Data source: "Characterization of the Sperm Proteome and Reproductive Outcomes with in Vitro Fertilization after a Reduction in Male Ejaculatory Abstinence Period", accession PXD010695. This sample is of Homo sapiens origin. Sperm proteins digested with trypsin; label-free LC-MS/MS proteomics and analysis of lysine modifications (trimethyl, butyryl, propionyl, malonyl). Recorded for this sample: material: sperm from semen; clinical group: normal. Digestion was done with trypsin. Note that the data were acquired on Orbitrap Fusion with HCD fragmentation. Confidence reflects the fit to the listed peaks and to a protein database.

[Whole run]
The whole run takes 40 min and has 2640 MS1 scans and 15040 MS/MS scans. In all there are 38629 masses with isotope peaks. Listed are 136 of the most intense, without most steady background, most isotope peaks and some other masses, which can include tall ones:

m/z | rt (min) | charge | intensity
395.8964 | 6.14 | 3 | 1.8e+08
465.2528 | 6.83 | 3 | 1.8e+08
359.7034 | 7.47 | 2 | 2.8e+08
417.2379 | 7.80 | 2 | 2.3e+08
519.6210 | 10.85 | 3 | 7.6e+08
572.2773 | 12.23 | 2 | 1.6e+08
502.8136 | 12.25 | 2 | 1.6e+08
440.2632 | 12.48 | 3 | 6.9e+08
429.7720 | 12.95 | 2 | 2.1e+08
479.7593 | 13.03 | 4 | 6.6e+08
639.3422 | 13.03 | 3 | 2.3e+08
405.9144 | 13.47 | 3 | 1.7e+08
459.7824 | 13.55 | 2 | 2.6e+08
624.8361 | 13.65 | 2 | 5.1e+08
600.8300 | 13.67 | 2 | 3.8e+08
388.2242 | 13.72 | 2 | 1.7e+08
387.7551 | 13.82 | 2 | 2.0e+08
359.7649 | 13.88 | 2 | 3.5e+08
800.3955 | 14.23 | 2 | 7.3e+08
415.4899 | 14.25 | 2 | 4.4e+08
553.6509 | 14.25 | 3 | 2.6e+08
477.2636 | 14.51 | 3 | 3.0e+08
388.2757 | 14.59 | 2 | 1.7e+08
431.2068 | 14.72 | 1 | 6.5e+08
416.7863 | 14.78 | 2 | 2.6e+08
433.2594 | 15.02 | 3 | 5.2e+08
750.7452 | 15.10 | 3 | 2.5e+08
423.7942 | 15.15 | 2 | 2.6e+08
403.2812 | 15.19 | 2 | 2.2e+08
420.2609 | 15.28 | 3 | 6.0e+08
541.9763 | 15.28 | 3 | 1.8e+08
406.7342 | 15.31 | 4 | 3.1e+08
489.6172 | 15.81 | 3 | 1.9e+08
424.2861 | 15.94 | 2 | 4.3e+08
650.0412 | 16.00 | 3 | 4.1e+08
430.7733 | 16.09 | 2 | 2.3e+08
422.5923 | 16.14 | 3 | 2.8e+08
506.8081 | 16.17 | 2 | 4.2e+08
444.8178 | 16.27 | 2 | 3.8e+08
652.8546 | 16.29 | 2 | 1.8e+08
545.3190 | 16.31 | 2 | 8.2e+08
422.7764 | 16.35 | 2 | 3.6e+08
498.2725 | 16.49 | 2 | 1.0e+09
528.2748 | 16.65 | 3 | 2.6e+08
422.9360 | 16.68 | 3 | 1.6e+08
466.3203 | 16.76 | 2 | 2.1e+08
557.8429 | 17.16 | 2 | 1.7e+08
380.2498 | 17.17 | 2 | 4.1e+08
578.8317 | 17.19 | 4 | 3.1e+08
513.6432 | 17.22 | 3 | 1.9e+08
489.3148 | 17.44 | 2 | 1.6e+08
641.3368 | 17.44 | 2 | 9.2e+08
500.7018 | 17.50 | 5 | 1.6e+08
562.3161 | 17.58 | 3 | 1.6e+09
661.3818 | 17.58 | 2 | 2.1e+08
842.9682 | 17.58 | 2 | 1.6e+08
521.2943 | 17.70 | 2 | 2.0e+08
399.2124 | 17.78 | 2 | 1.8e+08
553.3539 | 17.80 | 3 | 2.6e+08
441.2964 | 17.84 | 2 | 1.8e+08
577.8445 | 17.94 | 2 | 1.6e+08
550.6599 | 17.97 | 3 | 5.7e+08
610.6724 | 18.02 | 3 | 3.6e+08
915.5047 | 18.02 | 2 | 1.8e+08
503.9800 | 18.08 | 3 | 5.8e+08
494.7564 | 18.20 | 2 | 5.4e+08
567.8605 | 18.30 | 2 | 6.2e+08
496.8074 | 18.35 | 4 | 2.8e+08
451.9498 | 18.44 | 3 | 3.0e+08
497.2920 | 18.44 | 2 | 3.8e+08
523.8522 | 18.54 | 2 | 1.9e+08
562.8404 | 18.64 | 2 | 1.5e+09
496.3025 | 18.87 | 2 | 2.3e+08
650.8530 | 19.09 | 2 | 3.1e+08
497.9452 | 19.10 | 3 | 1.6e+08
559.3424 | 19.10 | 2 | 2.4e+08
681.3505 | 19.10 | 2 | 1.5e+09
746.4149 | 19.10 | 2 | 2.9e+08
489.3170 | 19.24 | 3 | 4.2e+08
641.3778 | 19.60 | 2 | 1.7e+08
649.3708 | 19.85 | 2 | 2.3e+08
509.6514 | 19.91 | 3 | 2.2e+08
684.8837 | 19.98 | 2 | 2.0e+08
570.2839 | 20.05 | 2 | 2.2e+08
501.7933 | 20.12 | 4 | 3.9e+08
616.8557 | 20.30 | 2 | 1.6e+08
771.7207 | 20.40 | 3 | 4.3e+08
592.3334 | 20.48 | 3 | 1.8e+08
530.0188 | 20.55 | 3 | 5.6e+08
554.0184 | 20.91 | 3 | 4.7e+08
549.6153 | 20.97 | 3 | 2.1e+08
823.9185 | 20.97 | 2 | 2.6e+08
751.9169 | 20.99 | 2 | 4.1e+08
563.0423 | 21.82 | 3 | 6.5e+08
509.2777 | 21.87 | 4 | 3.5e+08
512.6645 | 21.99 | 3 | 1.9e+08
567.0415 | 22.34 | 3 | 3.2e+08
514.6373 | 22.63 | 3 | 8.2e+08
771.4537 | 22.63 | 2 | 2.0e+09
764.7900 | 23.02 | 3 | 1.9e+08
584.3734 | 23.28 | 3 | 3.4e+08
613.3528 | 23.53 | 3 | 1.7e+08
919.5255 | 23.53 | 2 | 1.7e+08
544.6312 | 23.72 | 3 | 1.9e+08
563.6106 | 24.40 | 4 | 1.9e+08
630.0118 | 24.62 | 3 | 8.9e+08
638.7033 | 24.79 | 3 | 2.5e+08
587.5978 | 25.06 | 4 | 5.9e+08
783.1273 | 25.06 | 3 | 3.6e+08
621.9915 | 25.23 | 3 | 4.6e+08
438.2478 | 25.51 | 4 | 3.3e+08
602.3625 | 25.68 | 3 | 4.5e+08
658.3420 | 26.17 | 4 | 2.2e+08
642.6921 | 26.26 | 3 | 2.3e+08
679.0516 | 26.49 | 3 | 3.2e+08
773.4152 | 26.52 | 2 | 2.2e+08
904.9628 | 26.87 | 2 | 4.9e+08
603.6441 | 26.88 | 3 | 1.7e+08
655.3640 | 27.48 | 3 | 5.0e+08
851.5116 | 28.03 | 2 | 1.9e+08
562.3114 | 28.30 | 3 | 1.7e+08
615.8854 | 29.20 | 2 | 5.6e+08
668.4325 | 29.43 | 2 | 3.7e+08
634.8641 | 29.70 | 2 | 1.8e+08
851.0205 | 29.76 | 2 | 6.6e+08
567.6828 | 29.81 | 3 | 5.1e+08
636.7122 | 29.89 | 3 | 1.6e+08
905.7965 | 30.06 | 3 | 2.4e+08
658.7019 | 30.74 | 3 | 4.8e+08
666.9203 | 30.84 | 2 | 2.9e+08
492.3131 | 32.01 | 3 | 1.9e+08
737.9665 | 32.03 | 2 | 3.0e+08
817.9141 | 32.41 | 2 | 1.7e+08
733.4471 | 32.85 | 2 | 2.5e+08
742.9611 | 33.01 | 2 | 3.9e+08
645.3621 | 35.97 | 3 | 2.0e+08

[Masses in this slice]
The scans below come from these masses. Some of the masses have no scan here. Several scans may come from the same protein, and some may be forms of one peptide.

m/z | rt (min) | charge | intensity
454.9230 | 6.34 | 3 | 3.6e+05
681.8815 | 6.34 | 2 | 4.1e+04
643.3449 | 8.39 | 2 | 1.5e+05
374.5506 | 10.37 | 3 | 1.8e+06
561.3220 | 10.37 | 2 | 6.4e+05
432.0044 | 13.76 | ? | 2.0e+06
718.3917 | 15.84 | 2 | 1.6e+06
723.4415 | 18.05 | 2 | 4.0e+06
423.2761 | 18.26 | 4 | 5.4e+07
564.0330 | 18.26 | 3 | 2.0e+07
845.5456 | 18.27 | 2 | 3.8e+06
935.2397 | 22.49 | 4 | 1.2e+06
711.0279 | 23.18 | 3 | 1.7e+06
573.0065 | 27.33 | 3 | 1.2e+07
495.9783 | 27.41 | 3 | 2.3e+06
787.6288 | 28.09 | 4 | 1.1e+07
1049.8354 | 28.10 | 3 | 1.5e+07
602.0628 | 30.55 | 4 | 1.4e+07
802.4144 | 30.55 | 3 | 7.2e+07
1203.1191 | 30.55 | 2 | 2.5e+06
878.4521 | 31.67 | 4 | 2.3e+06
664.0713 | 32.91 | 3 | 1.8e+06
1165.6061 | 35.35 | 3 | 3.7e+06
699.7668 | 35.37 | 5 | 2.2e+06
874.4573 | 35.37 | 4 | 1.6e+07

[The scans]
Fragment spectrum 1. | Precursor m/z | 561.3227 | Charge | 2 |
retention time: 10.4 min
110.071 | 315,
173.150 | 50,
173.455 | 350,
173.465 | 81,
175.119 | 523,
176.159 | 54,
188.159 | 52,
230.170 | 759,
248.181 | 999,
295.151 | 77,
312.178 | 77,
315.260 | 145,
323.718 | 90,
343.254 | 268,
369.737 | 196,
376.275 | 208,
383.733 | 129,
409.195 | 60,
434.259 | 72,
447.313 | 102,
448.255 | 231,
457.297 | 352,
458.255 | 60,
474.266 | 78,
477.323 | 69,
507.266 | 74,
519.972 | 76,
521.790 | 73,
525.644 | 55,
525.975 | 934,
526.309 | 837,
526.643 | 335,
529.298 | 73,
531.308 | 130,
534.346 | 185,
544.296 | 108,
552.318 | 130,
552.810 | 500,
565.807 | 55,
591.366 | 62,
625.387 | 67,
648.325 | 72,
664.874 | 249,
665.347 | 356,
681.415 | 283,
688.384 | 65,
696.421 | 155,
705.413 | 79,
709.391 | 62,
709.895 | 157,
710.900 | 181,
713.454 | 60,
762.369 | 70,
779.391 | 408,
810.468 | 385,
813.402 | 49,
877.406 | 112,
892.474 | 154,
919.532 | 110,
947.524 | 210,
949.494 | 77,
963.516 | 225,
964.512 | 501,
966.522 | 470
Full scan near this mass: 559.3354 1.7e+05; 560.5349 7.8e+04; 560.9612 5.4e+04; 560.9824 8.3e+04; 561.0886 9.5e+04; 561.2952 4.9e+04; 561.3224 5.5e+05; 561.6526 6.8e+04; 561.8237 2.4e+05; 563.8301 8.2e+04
Fragment ions:
110.07	Imm-H
175.12	y1
230.17	cleaved tag
295.15	y2-NH3
312.18	y2
315.26	a1
343.25	b1
409.20	y3-NH3
457.30	b2
474.27	b7 2+
552.32	parent-H2O 2+
552.81	parent-NH3 2+
625.39	b4
648.33	y6-NH3
665.35	y6
696.42	b5
762.37	y7-NH3
779.39	y7
810.47	b6
919.53	a7
947.52	b7
Peptide matches: {"[+229.1629]-LNPAANHR": "very strong"}
Protein: Glycerophosphodiester phosphodiesterase 1 (GDE1, Q9NZC3)

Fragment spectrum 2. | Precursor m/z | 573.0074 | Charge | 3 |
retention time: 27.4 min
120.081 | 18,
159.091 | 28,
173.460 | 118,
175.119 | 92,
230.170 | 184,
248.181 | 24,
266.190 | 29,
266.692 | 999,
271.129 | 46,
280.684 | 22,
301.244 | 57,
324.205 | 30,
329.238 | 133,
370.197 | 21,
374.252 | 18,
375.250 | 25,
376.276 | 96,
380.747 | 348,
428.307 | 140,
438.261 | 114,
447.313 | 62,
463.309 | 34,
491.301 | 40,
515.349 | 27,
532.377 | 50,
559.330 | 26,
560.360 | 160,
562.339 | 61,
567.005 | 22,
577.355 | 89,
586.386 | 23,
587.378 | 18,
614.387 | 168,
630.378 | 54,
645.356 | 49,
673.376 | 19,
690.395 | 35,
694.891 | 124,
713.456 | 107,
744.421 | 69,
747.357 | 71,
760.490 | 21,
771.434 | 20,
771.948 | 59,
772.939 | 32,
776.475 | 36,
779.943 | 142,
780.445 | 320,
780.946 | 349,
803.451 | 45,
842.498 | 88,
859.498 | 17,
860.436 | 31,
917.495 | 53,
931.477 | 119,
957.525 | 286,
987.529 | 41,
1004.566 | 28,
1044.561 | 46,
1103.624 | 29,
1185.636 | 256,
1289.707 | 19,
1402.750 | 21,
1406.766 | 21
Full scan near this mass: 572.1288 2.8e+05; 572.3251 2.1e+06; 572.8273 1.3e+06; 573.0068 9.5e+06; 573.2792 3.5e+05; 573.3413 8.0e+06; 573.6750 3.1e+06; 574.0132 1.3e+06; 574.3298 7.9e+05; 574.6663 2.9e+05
Fragment ions:
159.09	Imm-W
175.12	y1
230.17	cleaved tag
266.69	y2 2+
301.24	a1
324.21	y3 2+
329.24	b1
380.75	y4 2+
428.31	b2
438.26	y5 2+
515.35	y2-NH3
532.38	y2
567.01	parent-H2O 3+
586.39	a3
614.39	b3
630.38	y3-NH3
645.36	y8 2+
694.89	y9 2+
713.46	b4
760.49	y4
771.95	b9 2+
842.50	b5
957.53	b6
987.53	y6-NH3
1004.57	y6
1103.62	y7
1185.64	b8
1289.71	y8
Peptide matches: {"[+229.1629]-VVWVEDLDK[+229.1629]R": "very strong"}
Protein: ATP-dependent RNA helicase DDX3Y (DDX3Y, O15523)

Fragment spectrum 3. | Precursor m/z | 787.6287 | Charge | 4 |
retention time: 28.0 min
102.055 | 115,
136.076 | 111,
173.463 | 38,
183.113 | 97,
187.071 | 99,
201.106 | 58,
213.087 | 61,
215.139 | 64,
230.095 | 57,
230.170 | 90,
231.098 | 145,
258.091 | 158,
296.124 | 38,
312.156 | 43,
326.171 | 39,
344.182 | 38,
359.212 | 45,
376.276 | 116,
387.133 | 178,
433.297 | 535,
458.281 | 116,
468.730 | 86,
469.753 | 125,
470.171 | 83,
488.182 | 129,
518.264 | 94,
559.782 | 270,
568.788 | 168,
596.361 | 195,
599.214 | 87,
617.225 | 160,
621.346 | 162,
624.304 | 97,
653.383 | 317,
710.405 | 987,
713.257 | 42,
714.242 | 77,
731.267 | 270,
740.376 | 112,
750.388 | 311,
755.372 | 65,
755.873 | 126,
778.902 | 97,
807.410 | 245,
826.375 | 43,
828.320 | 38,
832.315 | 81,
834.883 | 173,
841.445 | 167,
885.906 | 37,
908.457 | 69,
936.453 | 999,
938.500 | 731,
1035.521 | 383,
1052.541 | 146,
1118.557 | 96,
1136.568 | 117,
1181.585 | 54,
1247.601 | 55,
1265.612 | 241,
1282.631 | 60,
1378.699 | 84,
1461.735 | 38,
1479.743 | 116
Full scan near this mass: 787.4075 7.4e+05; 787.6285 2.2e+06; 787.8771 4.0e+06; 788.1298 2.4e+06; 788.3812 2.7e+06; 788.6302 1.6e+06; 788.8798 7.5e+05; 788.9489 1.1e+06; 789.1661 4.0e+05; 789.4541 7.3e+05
Fragment ions:
102.06	Imm-E
136.08	Imm-Y
187.07	internal-EG
213.09	internal-TE-H2O
215.14	internal-LT
230.10	internal-PC[+57.0215]-CO
230.17	cleaved tag
231.10	internal-TE
258.09	internal-PC[+57.0215]
326.17	internal-TEL-H2O
344.18	internal-TEL
359.21	b1
376.28	y1
387.13	internal-PC[+57.0215]E
433.30	y2
458.28	b2
469.75	y7 2+
488.18	internal-TPC[+57.0215]E
518.26	y8-NH3 2+
596.36	y3
617.23	internal-PC[+57.0215]ETE
621.35	b3
653.38	y4
710.41	y5
731.27	internal-PC[+57.0215]ETEN
750.39	b4
807.41	b5
826.38	y13-NH3 2+
834.88	y13 2+
841.45	y6
908.46	a6
936.45	b6
938.50	y7
1035.52	b7
1052.54	y8
1118.56	b8-H2O
1136.57	b8
1181.59	y9
1247.60	b9-H2O
1265.61	b9
1282.63	y10
1378.70	b10
1461.74	b11-H2O
1479.74	b11
Peptide matches: {"[+229.1629]-EVYEGEVTELTPC[+57.0215]ETENPMGGYGK[+229.1629]": "very strong"}
Protein: RuvB-like 1 (RUVBL1, Q9Y265)

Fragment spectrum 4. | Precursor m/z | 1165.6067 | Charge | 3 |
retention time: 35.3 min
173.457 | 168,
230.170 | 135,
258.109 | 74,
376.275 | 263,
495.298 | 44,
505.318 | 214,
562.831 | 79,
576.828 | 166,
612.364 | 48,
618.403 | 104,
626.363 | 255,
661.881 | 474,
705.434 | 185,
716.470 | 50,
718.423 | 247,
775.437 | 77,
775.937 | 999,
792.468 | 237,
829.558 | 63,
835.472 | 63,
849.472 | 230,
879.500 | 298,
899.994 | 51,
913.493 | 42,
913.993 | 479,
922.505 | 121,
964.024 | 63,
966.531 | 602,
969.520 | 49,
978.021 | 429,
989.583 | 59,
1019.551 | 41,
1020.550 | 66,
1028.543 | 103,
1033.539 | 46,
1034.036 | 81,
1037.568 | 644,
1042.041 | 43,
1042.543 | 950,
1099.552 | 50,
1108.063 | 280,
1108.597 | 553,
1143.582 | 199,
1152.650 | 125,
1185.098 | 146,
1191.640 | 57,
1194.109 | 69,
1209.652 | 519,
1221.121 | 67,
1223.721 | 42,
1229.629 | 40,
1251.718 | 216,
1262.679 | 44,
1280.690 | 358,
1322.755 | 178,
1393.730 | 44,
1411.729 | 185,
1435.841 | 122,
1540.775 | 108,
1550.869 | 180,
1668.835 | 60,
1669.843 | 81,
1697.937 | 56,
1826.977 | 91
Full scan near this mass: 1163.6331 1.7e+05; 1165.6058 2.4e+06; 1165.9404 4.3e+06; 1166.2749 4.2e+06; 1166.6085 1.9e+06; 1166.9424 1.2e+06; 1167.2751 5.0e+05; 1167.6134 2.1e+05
Fragment ions:
230.17	cleaved tag
258.11	internal-EQ
376.28	y1
495.30	b4 2+
505.32	y2
576.83	b5 2+
618.40	y3
626.36	b6 2+
661.88	b7 2+
705.43	y4
716.47	b2
718.42	b8 2+
775.44	y5-NH3
775.94	b9 2+
792.47	y5
829.56	b3
849.47	b10 2+
879.50	y6
913.99	b11 2+
966.53	y7
978.02	b12 2+
989.58	b4
1019.55	y8-H2O
1020.55	y8-NH3
1033.54	b13-H2O 2+
1034.04	b13-NH3 2+
1037.57	y8
1042.54	b13 2+
1099.55	b14-NH3 2+
1108.06	b14 2+
1108.60	y9
1143.58	b15 2+
1152.65	b5
1185.10	b16-H2O 2+
1191.64	y10-H2O
1194.11	b16 2+
1209.65	y10
1221.12	b17-NH3 2+
1223.72	a6
1229.63	b17 2+
1251.72	b6
1262.68	y11-H2O
1280.69	y11
1322.76	b7
1393.73	y12-H2O
1411.73	y12
1435.84	b8
1540.78	y13
1550.87	b9
1668.84	y14
1669.84	y14 isotope
1697.94	b10
1826.98	b11
Peptide matches: {"[+229.1629]-EK[+229.1629]LC[+57.0215]YVALDFEQEMATAASSSSLEK[+229.1629]": "strong", "[+229.1629]-K[+229.1629]ELC[+57.0215]YVALDFEQEMATAASSSSLEK[+229.1629]": "very weak"}
Two adjacent residues could be the other way round.
Protein: Actin, cytoplasmic 2 (ACTG1, P63261) (or a close relative)

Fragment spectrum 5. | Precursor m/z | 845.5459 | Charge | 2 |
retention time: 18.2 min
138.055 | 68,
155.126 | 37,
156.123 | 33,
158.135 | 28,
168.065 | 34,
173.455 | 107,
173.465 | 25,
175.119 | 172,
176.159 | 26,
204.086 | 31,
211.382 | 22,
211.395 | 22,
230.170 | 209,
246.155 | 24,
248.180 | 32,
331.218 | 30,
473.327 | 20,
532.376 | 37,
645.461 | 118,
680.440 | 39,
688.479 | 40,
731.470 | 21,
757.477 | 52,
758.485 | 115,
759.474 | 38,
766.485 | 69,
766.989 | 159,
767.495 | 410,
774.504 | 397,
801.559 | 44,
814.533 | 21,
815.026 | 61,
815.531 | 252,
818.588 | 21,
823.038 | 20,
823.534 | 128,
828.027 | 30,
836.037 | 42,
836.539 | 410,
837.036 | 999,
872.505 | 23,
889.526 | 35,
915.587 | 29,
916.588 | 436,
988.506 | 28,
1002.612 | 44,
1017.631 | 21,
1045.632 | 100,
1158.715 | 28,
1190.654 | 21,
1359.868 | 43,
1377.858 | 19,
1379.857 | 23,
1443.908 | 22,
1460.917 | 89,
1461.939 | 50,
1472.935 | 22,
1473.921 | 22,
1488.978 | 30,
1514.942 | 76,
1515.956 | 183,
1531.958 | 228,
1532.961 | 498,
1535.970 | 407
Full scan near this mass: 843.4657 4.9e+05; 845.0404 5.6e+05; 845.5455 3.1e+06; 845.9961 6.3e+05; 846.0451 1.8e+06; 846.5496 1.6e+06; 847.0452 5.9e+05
Fragment ions:
175.12	y1
230.17	cleaved tag
331.22	b1
532.38	y2
645.46	y3
680.44	y7 2+
688.48	b2
757.48	y4-NH3
758.49	b7 2+
774.50	y4
801.56	b3
836.54	parent-H2O 2+
837.04	parent-NH3 2+
872.51	y5-NH3
889.53	y5
916.59	b4
1002.61	y6
1017.63	a5
1045.63	b5
1158.72	b6
1359.87	y7
1515.96	b7
Peptide matches: {"[+229.1629]-TK[+229.1629]LDELK[+229.1629]R": "very strong"}
Protein: Nucleobindin-1 (NUCB1, Q02818) (or a close relative)

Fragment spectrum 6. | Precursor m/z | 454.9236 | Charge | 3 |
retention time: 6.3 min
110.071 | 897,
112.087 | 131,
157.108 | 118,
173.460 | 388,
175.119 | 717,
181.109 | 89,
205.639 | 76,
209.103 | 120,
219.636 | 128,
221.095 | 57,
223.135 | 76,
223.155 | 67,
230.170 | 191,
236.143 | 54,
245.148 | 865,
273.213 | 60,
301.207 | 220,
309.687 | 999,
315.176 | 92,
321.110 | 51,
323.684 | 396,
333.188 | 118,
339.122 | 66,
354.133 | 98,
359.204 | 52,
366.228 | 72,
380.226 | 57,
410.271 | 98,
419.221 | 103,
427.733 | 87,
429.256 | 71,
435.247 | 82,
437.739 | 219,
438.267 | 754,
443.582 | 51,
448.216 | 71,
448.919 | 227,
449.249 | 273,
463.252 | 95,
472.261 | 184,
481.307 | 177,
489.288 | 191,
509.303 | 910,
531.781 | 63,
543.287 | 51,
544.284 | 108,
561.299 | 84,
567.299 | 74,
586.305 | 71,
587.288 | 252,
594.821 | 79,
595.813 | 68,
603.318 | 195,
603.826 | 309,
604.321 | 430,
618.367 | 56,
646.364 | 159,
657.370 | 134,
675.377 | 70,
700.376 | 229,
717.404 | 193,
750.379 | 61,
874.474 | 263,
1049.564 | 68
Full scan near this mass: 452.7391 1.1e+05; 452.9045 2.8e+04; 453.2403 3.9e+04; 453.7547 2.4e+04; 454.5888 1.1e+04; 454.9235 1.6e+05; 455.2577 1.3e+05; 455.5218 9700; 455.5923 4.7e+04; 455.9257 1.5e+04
Fragment ions:
110.07	Imm-H
112.09	Imm-R-NH3
157.11	y1-H2O
175.12	y1
181.11	internal-HA-CO
209.10	internal-HA
219.64	b2 2+
230.17	cleaved tag
236.14	y4-H2O 2+
245.15	y4 2+
273.21	a1
301.21	b1
315.18	internal-TGR
323.68	b4 2+
359.20	y6 2+
380.23	b5 2+
410.27	a2
419.22	y7-NH3 2+
427.73	y7 2+
437.74	b6 2+
438.27	b2
448.92	parent-H2O 3+
449.25	parent-NH3 3+
463.25	y8 2+
472.26	y4-NH3
481.31	a3
489.29	y4
509.30	b3
531.78	y9 2+
586.31	y5-H2O
587.29	y5-NH3
594.82	b9 2+
604.32	y5
618.37	a4
646.36	b4
700.38	y6-NH3
717.40	y6
874.47	b6
Peptide matches: {"[+229.1629]-AHAHLDTGRR": "very strong"}
Protein: Neutral alpha-glucosidase AB (GANAB, Q14697)

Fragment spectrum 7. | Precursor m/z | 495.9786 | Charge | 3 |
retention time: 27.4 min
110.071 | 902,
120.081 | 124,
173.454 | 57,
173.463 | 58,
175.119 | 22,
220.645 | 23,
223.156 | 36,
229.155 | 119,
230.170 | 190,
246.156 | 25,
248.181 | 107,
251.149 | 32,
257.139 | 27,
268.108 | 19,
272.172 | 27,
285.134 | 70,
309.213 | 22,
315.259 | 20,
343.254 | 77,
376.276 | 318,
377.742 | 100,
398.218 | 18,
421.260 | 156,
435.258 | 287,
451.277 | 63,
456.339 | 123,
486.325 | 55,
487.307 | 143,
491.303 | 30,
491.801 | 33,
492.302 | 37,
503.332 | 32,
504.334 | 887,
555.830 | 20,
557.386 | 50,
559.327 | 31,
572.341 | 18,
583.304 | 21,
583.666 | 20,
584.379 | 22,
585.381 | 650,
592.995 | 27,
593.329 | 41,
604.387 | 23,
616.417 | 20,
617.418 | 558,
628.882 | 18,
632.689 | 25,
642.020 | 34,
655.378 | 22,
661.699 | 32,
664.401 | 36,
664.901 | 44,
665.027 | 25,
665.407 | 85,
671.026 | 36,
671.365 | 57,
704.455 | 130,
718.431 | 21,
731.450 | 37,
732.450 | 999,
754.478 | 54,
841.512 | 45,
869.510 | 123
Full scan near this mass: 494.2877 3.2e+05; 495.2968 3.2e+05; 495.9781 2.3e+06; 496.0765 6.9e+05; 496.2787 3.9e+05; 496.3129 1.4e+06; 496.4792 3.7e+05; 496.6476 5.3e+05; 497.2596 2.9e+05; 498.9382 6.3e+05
Fragment ions:
110.07	Imm-H
120.08	Imm-F
223.16	internal-HI-CO
230.17	cleaved tag
251.15	internal-HI
257.14	internal-FH-CO
285.13	internal-FH
309.21	y3 2+
315.26	a1
343.25	b1
376.28	y1
377.74	y4 2+
398.22	internal-FHI
435.26	b5 2+
451.28	y5 2+
456.34	b2
486.33	y2-H2O
487.31	y2-NH3
491.80	b6 2+
492.30	b6 2+ isotope
504.33	y2
555.83	b7 2+
557.39	a3
572.34	y7 2+
585.38	b3
617.42	y3
704.46	a4
732.45	b4
754.48	y4
841.51	a5
869.51	b5
Peptide matches: {"[+229.1629]-LLEFHIQK[+229.1629]": "very strong"}
Protein: Protein SPATA31F1 (SPATA31F1, Q6ZU69) (or a close relative)

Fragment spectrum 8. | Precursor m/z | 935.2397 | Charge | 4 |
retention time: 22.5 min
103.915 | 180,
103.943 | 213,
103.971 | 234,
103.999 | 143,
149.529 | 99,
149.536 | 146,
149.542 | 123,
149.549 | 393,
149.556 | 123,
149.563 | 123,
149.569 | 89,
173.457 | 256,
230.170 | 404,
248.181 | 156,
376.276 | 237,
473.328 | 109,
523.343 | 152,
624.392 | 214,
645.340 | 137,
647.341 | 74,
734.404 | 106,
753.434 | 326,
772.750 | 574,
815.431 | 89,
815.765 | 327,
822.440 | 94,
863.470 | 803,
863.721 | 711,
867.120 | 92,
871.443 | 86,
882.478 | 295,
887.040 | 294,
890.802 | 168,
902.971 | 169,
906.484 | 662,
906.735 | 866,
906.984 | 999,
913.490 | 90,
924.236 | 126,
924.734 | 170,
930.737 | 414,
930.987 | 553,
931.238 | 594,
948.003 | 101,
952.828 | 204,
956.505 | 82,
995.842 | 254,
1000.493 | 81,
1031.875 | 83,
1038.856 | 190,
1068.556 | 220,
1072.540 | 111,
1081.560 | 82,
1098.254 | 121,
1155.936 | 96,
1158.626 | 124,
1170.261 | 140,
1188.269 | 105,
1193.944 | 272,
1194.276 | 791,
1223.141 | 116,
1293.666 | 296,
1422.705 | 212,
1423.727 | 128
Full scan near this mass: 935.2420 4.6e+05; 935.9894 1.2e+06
Fragment ions:
230.17	cleaved tag
376.28	y1
523.34	y2
624.39	y3
645.34	b4
647.34	y9 2+
734.40	b14 3+
753.43	y4
772.75	b15 3+
815.77	b16 3+
822.44	b11 2+
863.47	y22 4+
863.72	y22 4+ isotope
867.12	b18 3+
871.44	b6
882.48	y5
890.80	b19 3+
906.48	y24 4+
906.74	y24 4+ isotope
906.98	y24 4+ 2nd isotope
913.49	y18 3+
930.74	parent-H2O 4+
930.99	parent-NH3 4+
931.24	parent-NH3 4+ isotope
948.00	y12 2+
952.83	b20 3+
956.51	y19 3+
995.84	b21 3+
1000.49	b7
1031.88	y21 3+
1038.86	b22 3+
1068.56	y6
1072.54	b23 3+
1158.63	b15 2+
1223.14	b16 2+
1293.67	y9
1422.71	y10
Peptide matches: {"DGDK[+229.1629]PEETQGK[+229.1629]AEK[+229.1629]DEPGAWEETFK[+229.1629]": "very strong"}
Protein: Neutral alpha-glucosidase AB (GANAB, Q14697)

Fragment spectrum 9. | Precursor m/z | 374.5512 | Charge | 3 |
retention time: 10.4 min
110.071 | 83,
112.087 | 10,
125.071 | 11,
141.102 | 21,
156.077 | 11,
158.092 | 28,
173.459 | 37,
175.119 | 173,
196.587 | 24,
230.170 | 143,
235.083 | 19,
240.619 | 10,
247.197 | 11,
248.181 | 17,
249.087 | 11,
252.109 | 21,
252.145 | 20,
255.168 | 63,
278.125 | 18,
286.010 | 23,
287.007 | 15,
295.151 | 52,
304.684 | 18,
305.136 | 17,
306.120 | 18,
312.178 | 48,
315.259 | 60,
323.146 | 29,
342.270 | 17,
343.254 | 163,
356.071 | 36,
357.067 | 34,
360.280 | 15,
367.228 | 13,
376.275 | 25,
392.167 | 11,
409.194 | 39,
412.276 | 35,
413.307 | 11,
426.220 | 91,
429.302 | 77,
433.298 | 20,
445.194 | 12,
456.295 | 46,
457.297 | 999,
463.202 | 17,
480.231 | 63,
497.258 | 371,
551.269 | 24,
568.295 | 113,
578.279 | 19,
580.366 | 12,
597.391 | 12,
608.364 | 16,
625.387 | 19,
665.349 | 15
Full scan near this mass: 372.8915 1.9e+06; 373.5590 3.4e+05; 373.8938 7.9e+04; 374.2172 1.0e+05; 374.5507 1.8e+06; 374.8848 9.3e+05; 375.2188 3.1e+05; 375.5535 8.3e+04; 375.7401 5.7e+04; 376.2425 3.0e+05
Same neutral mass as scan 1, in a different charge state and at about the same time. The peaks in common include that scan's b1, b2, b4, y1, y2 and y6.
Fragment ions:
110.07	Imm-H
112.09	Imm-R-NH3
158.09	y1-NH3
175.12	y1
230.17	cleaved tag
240.62	y4-NH3 2+
252.11	internal-NH
295.15	y2-NH3
312.18	y2
315.26	a1
323.15	internal-ANH
343.25	b1
409.19	y3-NH3
426.22	y3
429.30	a2
457.30	b2
480.23	y4-NH3
497.26	y4
551.27	y5-NH3
568.30	y5
597.39	a4
608.36	b4-NH3
625.39	b4
665.35	y6
Peptide matches: {"[+229.1629]-LNPAANHR": "very strong"}
Protein: Glycerophosphodiester phosphodiesterase 1 (GDE1, Q9NZC3)

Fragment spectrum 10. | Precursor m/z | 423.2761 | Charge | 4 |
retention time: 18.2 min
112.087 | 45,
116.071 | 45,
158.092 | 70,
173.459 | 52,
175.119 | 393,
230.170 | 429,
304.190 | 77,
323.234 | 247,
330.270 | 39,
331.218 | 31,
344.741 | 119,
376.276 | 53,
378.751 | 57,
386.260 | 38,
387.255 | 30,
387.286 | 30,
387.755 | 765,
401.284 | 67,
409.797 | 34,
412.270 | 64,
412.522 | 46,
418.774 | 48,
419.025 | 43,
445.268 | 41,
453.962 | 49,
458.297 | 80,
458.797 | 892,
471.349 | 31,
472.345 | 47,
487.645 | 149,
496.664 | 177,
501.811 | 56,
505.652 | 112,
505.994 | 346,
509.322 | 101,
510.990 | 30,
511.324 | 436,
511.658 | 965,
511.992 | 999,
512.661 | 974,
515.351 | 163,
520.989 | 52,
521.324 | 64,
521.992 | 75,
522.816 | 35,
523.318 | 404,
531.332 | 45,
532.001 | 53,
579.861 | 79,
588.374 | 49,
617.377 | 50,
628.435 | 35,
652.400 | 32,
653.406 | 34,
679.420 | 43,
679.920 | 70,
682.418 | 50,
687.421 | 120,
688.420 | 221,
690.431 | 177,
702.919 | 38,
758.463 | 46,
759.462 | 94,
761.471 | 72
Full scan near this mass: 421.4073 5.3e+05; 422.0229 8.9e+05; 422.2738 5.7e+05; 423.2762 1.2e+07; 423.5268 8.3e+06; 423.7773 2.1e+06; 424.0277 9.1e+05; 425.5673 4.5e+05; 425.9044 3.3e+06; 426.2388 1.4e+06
Fragment ions:
112.09	Imm-R-NH3
158.09	y1-NH3
175.12	y1
230.17	cleaved tag
323.23	y3 2+
331.22	b1
344.74	b2 2+
378.75	y4-H2O 2+
387.76	y4 2+
401.28	b3 2+
418.77	parent-H2O 4+
419.03	parent-H2O 4+ isotope
445.27	y5 2+
453.96	y7 3+
458.80	b4 2+
501.81	y6 2+
505.99	b7 3+
515.35	y2-NH3
523.32	b5 2+
579.86	b6 2+
628.44	y3-NH3
Peptide matches: {"[+229.1629]-TK[+229.1629]LDELK[+229.1629]R": "very strong"}
Protein: Nucleobindin-1 (NUCB1, Q02818) (or a close relative)

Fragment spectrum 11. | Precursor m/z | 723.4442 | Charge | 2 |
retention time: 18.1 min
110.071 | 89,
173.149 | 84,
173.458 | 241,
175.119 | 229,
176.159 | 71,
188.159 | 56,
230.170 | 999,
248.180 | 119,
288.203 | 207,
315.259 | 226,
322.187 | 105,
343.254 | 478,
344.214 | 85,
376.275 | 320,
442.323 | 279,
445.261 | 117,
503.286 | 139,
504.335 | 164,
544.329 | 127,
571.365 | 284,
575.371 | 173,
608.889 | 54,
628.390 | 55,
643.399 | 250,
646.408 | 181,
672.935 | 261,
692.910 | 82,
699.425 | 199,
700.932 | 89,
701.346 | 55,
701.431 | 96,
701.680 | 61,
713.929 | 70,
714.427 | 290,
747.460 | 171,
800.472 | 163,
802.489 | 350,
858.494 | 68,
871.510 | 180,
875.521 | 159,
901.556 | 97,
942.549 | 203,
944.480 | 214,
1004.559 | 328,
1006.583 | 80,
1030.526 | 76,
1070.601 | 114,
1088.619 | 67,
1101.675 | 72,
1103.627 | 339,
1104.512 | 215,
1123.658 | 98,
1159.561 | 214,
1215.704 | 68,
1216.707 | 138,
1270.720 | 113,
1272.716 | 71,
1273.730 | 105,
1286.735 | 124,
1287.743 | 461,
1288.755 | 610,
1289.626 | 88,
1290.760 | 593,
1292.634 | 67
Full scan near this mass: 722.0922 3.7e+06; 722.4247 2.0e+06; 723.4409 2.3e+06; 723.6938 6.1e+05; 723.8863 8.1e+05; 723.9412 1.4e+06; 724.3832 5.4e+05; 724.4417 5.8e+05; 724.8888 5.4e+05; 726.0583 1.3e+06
Fragment ions:
230.17	cleaved tag
315.26	a1
343.25	b1
376.28	y1
442.32	b2
504.34	y2
571.37	b3
575.37	y3
646.41	y4
699.43	b4
747.46	y5
800.47	b5
858.49	y6-NH3
871.51	b6
875.52	y6
942.55	b7
1004.56	y7
1070.60	b8
1103.63	y8
Peptide matches: {"[+229.1629]-LVEQTAAQK[+229.1629]": "strong"}
Protein: WD repeat-containing protein 64 (WDR64, B1ANS9)
Likely co-fragmented peptide: [+229.1629]-LC[+57.0215]PNSTGAEIR/2 at m/z 723.88, with y1 175.12, y2 288.20, b2 503.29, y9 944.48, b8 1030.53, y10 1104.51, b9 1159.56

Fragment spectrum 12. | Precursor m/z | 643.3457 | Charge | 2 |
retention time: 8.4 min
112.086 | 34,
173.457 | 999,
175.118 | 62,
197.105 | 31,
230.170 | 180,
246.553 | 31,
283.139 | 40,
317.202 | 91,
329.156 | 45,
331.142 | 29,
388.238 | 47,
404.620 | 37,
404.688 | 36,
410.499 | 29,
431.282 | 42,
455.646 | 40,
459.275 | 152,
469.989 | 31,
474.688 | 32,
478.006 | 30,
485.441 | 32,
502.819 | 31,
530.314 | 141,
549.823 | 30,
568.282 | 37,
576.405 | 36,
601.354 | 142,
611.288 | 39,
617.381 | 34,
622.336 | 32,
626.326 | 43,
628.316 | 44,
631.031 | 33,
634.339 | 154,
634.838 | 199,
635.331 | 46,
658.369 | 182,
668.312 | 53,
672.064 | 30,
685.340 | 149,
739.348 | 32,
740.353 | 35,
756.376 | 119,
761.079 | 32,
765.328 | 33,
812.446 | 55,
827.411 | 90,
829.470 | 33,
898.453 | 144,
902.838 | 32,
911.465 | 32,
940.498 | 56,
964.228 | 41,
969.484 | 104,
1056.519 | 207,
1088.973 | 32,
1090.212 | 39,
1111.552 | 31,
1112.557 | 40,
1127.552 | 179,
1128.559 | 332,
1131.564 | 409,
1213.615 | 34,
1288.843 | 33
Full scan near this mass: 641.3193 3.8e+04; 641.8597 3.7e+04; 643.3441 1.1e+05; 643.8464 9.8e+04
Fragment ions:
112.09	Imm-R-NH3
175.12	y1
230.17	cleaved tag
283.14	internal-PGQ
317.20	b1
329.16	y4-NH3
388.24	b2
431.28	a3
459.28	b3
530.31	b4
601.35	b5
611.29	y7-NH3
628.32	y7
634.34	parent-H2O 2+
634.84	parent-NH3 2+
658.37	b6
668.31	y8-NH3
685.34	y8
739.35	y9-NH3
756.38	y9
812.45	b8
827.41	y10
898.45	y11
940.50	b9
969.48	y12
1111.55	b12
1112.56	b12 isotope
Peptide matches: {"[+229.1629]-SAAAAGPGQGGGR": "very strong"}
Protein: Transmembrane protein 275 (TMEM275, A0A0U1RQS6)

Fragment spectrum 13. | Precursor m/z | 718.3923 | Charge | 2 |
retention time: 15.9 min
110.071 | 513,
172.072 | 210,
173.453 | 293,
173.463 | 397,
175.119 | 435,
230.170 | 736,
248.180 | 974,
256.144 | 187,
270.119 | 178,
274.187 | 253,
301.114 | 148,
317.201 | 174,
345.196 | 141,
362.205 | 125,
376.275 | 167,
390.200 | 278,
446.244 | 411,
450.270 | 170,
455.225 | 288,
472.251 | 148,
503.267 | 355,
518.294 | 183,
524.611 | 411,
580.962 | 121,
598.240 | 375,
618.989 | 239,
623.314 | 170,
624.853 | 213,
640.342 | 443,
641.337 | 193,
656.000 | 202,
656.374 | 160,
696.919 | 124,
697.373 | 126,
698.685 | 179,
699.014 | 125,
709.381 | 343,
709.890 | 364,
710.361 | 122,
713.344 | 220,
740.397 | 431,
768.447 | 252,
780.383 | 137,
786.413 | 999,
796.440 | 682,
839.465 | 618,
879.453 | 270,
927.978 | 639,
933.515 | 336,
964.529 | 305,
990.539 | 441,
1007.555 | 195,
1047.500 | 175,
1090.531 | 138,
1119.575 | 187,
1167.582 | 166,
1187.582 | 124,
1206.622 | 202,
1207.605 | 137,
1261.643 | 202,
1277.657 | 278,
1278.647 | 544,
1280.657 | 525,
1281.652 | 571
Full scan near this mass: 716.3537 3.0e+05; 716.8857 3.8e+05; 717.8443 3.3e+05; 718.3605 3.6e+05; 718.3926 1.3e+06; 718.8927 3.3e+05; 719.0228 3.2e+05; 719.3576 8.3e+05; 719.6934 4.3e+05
Fragment ions:
175.12	y1
230.17	cleaved tag
317.20	b1
446.24	b2
455.23	y4-NH3
472.25	y4
503.27	b3
623.31	y6-NH3
640.34	y6
697.37	b5
709.38	parent-H2O 2+
768.45	a6
796.44	b6
933.52	y9
964.53	b8
990.54	y10
1119.58	y11
Peptide matches: {"[+229.1629]-SEGPPVPAPAER": "very strong"}
Protein: Transmembrane protein 275 (TMEM275, A0A0U1RQS6)

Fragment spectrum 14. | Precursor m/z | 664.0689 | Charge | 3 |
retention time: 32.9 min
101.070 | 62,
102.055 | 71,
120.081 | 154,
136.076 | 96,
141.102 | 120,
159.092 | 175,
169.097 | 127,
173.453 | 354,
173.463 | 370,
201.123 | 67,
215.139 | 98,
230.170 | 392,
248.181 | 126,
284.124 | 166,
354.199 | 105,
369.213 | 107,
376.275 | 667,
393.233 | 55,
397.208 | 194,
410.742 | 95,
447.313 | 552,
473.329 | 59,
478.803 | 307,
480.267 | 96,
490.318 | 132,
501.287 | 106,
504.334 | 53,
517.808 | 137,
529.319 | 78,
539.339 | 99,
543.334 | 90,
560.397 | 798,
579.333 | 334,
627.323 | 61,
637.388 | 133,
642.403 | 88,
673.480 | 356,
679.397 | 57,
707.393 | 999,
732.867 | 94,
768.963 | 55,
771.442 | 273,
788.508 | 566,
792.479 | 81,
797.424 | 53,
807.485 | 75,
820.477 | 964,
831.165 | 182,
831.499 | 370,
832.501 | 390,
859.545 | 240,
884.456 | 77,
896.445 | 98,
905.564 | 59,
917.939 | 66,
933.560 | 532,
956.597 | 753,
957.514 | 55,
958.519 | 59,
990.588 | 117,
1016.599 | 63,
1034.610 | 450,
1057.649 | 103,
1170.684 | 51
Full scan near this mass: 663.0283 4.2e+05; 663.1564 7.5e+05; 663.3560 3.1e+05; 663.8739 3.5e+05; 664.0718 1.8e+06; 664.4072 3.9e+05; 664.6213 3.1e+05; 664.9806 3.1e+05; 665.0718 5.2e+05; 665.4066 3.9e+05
Fragment ions:
101.07	Imm-Q
136.08	Imm-Y
141.10	internal-PA-CO
169.10	internal-PA
215.14	internal-LT
230.17	cleaved tag
284.12	internal-PAN[+0.9840]
376.28	y1
393.23	b1
397.21	internal-PAN[+0.9840]L
447.31	y2
478.80	y7 2+
480.27	b2
560.40	y3
579.33	b3
673.48	y4
679.40	a4
707.39	b4
788.51	y5
792.48	a5
820.48	b5
859.55	y6
905.56	a6
933.56	b6
956.60	y7
1016.60	b7-H2O
1034.61	b7
1057.65	y8
Peptide matches: {"[+229.1629]-YSVQLLTPAN[+0.9840]LLAK[+229.1629]": "very strong"}
Protein: RuvB-like 1 (RUVBL1, Q9Y265)

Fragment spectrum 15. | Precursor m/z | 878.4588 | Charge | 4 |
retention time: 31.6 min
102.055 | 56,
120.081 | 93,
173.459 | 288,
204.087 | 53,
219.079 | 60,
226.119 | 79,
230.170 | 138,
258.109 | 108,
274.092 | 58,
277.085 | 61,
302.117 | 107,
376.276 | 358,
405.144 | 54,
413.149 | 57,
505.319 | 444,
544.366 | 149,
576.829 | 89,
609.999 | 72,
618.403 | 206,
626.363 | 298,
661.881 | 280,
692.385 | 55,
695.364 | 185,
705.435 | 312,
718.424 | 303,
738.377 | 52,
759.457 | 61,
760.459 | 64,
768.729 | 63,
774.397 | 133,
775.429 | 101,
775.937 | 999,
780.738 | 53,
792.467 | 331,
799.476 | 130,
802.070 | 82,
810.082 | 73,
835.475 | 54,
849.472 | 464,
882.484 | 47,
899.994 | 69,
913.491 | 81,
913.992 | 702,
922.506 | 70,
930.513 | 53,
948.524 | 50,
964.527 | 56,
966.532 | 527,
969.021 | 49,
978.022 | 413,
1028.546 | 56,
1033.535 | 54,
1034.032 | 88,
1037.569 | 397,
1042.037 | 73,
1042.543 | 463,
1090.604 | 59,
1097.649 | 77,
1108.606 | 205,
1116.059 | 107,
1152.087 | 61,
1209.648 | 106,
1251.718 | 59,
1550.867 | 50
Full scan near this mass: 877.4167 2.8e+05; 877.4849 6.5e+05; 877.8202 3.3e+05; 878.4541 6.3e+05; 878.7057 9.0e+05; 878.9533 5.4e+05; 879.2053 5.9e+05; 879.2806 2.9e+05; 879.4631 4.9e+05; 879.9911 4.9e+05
Relative to scan 4, the neutral mass is about 16.01 Da heavier. The peaks in common include scan 4's y2, y3, y4, y5, y7, y8, y9 and y10. Shifted by that mass, divided by the ion's charge: scan 4's b14 2+ to 1116.06.
Fragment ions:
102.06	Imm-E
120.08	Imm-F
219.08	internal-M[+15.9949]A
230.17	cleaved tag
258.11	internal-EQ
277.09	internal-EM[+15.9949]
376.28	y1
405.14	internal-QEM[+15.9949]
505.32	y2
576.83	b5 2+
618.40	y3
626.36	b6 2+
661.88	b7 2+
705.44	y4
718.42	b8 2+
775.94	b9 2+
792.47	y5
849.47	b10 2+
913.99	b11 2+
948.52	y7-H2O
966.53	y7
969.02	b12-H2O 2+
978.02	b12 2+
1033.54	b13-H2O 2+
1034.03	b13-NH3 2+
1037.57	y8
1042.54	b13 2+
1090.60	y9-H2O
1108.61	y9
1116.06	b14 2+
1209.65	y10
1251.72	b6
1550.87	b9
Peptide matches: {"[+229.1629]-EK[+229.1629]LC[+57.0215]YVALDFEQEM[+15.9949]ATAASSSSLEK[+229.1629]": "strong"}
Protein: Actin, cytoplasmic 2 (ACTG1, P63261) (or a close relative)

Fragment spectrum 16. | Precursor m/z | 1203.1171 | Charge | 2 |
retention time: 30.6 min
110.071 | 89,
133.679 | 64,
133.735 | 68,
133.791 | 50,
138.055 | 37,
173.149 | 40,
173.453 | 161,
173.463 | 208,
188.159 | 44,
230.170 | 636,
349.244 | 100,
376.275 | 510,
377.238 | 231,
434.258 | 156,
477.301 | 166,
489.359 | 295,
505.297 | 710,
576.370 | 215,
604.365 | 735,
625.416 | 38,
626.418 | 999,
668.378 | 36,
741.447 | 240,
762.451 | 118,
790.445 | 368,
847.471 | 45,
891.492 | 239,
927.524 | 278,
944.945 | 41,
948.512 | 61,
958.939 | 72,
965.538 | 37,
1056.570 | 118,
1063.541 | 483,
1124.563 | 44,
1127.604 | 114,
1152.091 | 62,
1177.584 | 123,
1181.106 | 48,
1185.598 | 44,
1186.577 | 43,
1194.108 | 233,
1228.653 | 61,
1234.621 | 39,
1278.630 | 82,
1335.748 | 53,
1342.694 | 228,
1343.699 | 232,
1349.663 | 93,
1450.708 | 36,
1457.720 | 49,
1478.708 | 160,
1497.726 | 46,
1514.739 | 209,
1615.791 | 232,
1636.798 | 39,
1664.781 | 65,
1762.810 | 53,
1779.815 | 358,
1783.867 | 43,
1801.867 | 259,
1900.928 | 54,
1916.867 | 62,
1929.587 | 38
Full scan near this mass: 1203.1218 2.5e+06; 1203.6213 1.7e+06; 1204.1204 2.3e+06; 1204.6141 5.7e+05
Fragment ions:
110.07	Imm-H
230.17	cleaved tag
349.24	a1
376.28	y1
377.24	b1
434.26	b2
477.30	a3
489.36	y2
505.30	b3
576.37	a4
604.37	b4
626.42	y3
741.45	y4
762.45	a5
790.45	b5
891.49	b6
927.52	y5
948.51	b7
958.94	b15 2+
1056.57	y6
1063.54	b8
1127.60	y7
1177.58	b9
1194.11	parent-H2O 2+
1228.65	y8
1278.63	b10
1342.69	y9
1343.70	y9 isotope
1349.66	b11
1450.71	a12
1457.72	y10
1478.71	b12
1497.73	y11-NH3
1514.74	y11
1615.79	y12
1636.80	a13
1664.78	b13
1779.82	b14
1783.87	y13-H2O
1801.87	y13
1900.93	y14
1916.87	b15
Peptide matches: {"[+229.1629]-FGAVWTGDNTAEWDHLK[+229.1629]": "very strong"}
Protein: Neutral alpha-glucosidase AB (GANAB, Q14697)

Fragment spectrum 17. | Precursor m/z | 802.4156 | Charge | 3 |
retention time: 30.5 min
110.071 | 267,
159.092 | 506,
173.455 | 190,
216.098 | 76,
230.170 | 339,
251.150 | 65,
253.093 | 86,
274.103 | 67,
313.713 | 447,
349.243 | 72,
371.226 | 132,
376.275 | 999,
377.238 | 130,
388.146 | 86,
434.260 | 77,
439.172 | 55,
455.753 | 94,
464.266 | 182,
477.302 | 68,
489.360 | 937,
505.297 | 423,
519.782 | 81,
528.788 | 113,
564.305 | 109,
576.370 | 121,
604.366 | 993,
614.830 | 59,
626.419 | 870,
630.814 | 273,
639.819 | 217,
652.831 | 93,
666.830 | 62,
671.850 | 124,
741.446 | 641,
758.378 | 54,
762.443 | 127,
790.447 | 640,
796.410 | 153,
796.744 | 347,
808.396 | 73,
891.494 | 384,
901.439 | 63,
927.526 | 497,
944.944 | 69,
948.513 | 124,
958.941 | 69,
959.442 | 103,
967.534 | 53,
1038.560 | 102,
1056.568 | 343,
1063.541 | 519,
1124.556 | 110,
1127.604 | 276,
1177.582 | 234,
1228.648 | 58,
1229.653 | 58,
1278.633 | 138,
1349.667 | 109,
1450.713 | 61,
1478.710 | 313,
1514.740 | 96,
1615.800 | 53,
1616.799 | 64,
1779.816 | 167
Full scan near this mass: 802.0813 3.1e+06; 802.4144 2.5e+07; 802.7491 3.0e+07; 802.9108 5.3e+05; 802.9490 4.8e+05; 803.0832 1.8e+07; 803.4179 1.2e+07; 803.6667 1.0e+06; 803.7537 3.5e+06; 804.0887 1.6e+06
Same neutral mass as scan 16, in a different charge state and at about the same time. The peaks in common include that scan's y3, y4, y5, y6, y7, y8, y11 and y12.
Fragment ions:
110.07	Imm-H
159.09	Imm-W
216.10	internal-NT
230.17	cleaved tag
251.15	internal-HL
253.09	internal-DH
274.10	internal-TGD
313.71	y3 2+
349.24	a1
371.23	y4 2+
376.28	y1
377.24	b1
388.15	internal-TGDN
434.26	b2
439.17	internal-WDH
455.75	y5-NH3 2+
464.27	y5 2+
477.30	a3
489.36	y2
505.30	b3
519.78	y6-H2O 2+
528.79	y6 2+
564.31	y7 2+
576.37	a4
604.37	b4
614.83	y8 2+
626.42	y3
671.85	y9 2+
741.45	y4
790.45	b5
796.41	parent-H2O 3+
796.74	parent-NH3 3+
808.40	y12 2+
891.49	b6
901.44	y13 2+
927.53	y5
948.51	b7
958.94	b15 2+
959.44	b15 2+ isotope
1038.56	y6-H2O
1056.57	y6
1063.54	b8
1127.60	y7
1177.58	b9
1228.65	y8
1229.65	y8 isotope
1278.63	b10
1349.67	b11
1450.71	a12
1478.71	b12
1514.74	y11
1615.80	y12
1616.80	y12 isotope
1779.82	b14
Peptide matches: {"[+229.1629]-FGAVWTGDNTAEWDHLK[+229.1629]": "very strong"}
Protein: Neutral alpha-glucosidase AB (GANAB, Q14697)

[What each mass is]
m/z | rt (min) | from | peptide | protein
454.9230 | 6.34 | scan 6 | [+229.1629]-AHAHLDTGRR | GANAB
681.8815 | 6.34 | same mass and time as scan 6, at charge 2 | [+229.1629]-AHAHLDTGRR | GANAB
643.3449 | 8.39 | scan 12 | [+229.1629]-SAAAAGPGQGGGR | TMEM275
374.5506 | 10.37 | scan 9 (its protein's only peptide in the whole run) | [+229.1629]-LNPAANHR | GDE1 (rests on one peptide)
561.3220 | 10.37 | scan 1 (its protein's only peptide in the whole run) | [+229.1629]-LNPAANHR | GDE1 (rests on one peptide)
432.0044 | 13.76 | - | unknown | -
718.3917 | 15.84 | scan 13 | [+229.1629]-SEGPPVPAPAER | TMEM275
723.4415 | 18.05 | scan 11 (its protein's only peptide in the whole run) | [+229.1629]-LVEQTAAQK[+229.1629] | WDR64 (rests on one peptide)
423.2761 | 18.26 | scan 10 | [+229.1629]-TK[+229.1629]LDELK[+229.1629]R | NUCB1 (or a close relative)
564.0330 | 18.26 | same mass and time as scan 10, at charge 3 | [+229.1629]-TK[+229.1629]LDELK[+229.1629]R | NUCB1 (or a close relative)
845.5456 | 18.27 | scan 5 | [+229.1629]-TK[+229.1629]LDELK[+229.1629]R | NUCB1 (or a close relative)
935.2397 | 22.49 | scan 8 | DGDK[+229.1629]PEETQGK[+229.1629]AEK[+229.1629]DEPGAWEETFK[+229.1629] | GANAB
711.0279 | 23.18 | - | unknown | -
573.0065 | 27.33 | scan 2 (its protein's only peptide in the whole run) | [+229.1629]-VVWVEDLDK[+229.1629]R | DDX3Y (rests on one peptide)
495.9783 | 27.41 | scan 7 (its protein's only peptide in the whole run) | [+229.1629]-LLEFHIQK[+229.1629] | SPATA31F1 (or a close relative) (rests on one peptide)
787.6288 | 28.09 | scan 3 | [+229.1629]-EVYEGEVTELTPC[+57.0215]ETENPMGGYGK[+229.1629] | RUVBL1
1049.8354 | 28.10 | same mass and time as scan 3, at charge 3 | [+229.1629]-EVYEGEVTELTPC[+57.0215]ETENPMGGYGK[+229.1629] | RUVBL1
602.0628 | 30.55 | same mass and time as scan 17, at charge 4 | [+229.1629]-FGAVWTGDNTAEWDHLK[+229.1629] | GANAB
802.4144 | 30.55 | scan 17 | [+229.1629]-FGAVWTGDNTAEWDHLK[+229.1629] | GANAB
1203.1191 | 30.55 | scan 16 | [+229.1629]-FGAVWTGDNTAEWDHLK[+229.1629] | GANAB
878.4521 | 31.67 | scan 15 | [+229.1629]-EK[+229.1629]LC[+57.0215]YVALDFEQEM[+15.9949]ATAASSSSLEK[+229.1629] | ACTG1 (or a close relative)
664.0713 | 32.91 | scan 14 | [+229.1629]-YSVQLLTPAN[+0.9840]LLAK[+229.1629] | RUVBL1
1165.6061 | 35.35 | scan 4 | [+229.1629]-EK[+229.1629]LC[+57.0215]YVALDFEQEMATAASSSSLEK[+229.1629] | ACTG1 (or a close relative)
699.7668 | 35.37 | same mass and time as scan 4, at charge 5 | [+229.1629]-EK[+229.1629]LC[+57.0215]YVALDFEQEMATAASSSSLEK[+229.1629] | ACTG1 (or a close relative)
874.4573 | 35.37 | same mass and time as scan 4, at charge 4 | [+229.1629]-EK[+229.1629]LC[+57.0215]YVALDFEQEMATAASSSSLEK[+229.1629] | ACTG1 (or a close relative)

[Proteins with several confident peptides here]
- Scans 3 and 14: 2 peptides of RuvB-like 1 (RUVBL1, Q9Y265). These scans cover residues 129-152 and 405-418 of its 456 residues.
- Scans 6, 8, 16 and 17: 3 peptides of Neutral alpha-glucosidase AB (GANAB, Q14697). These scans cover residues 207-231, 611-627 and 675-684 of its 944 residues.
- Scans 12 and 13: 2 peptides of Transmembrane protein 275 (TMEM275, A0A0U1RQS6). These scans cover residues 7-18 and 94-106 of its 177 residues.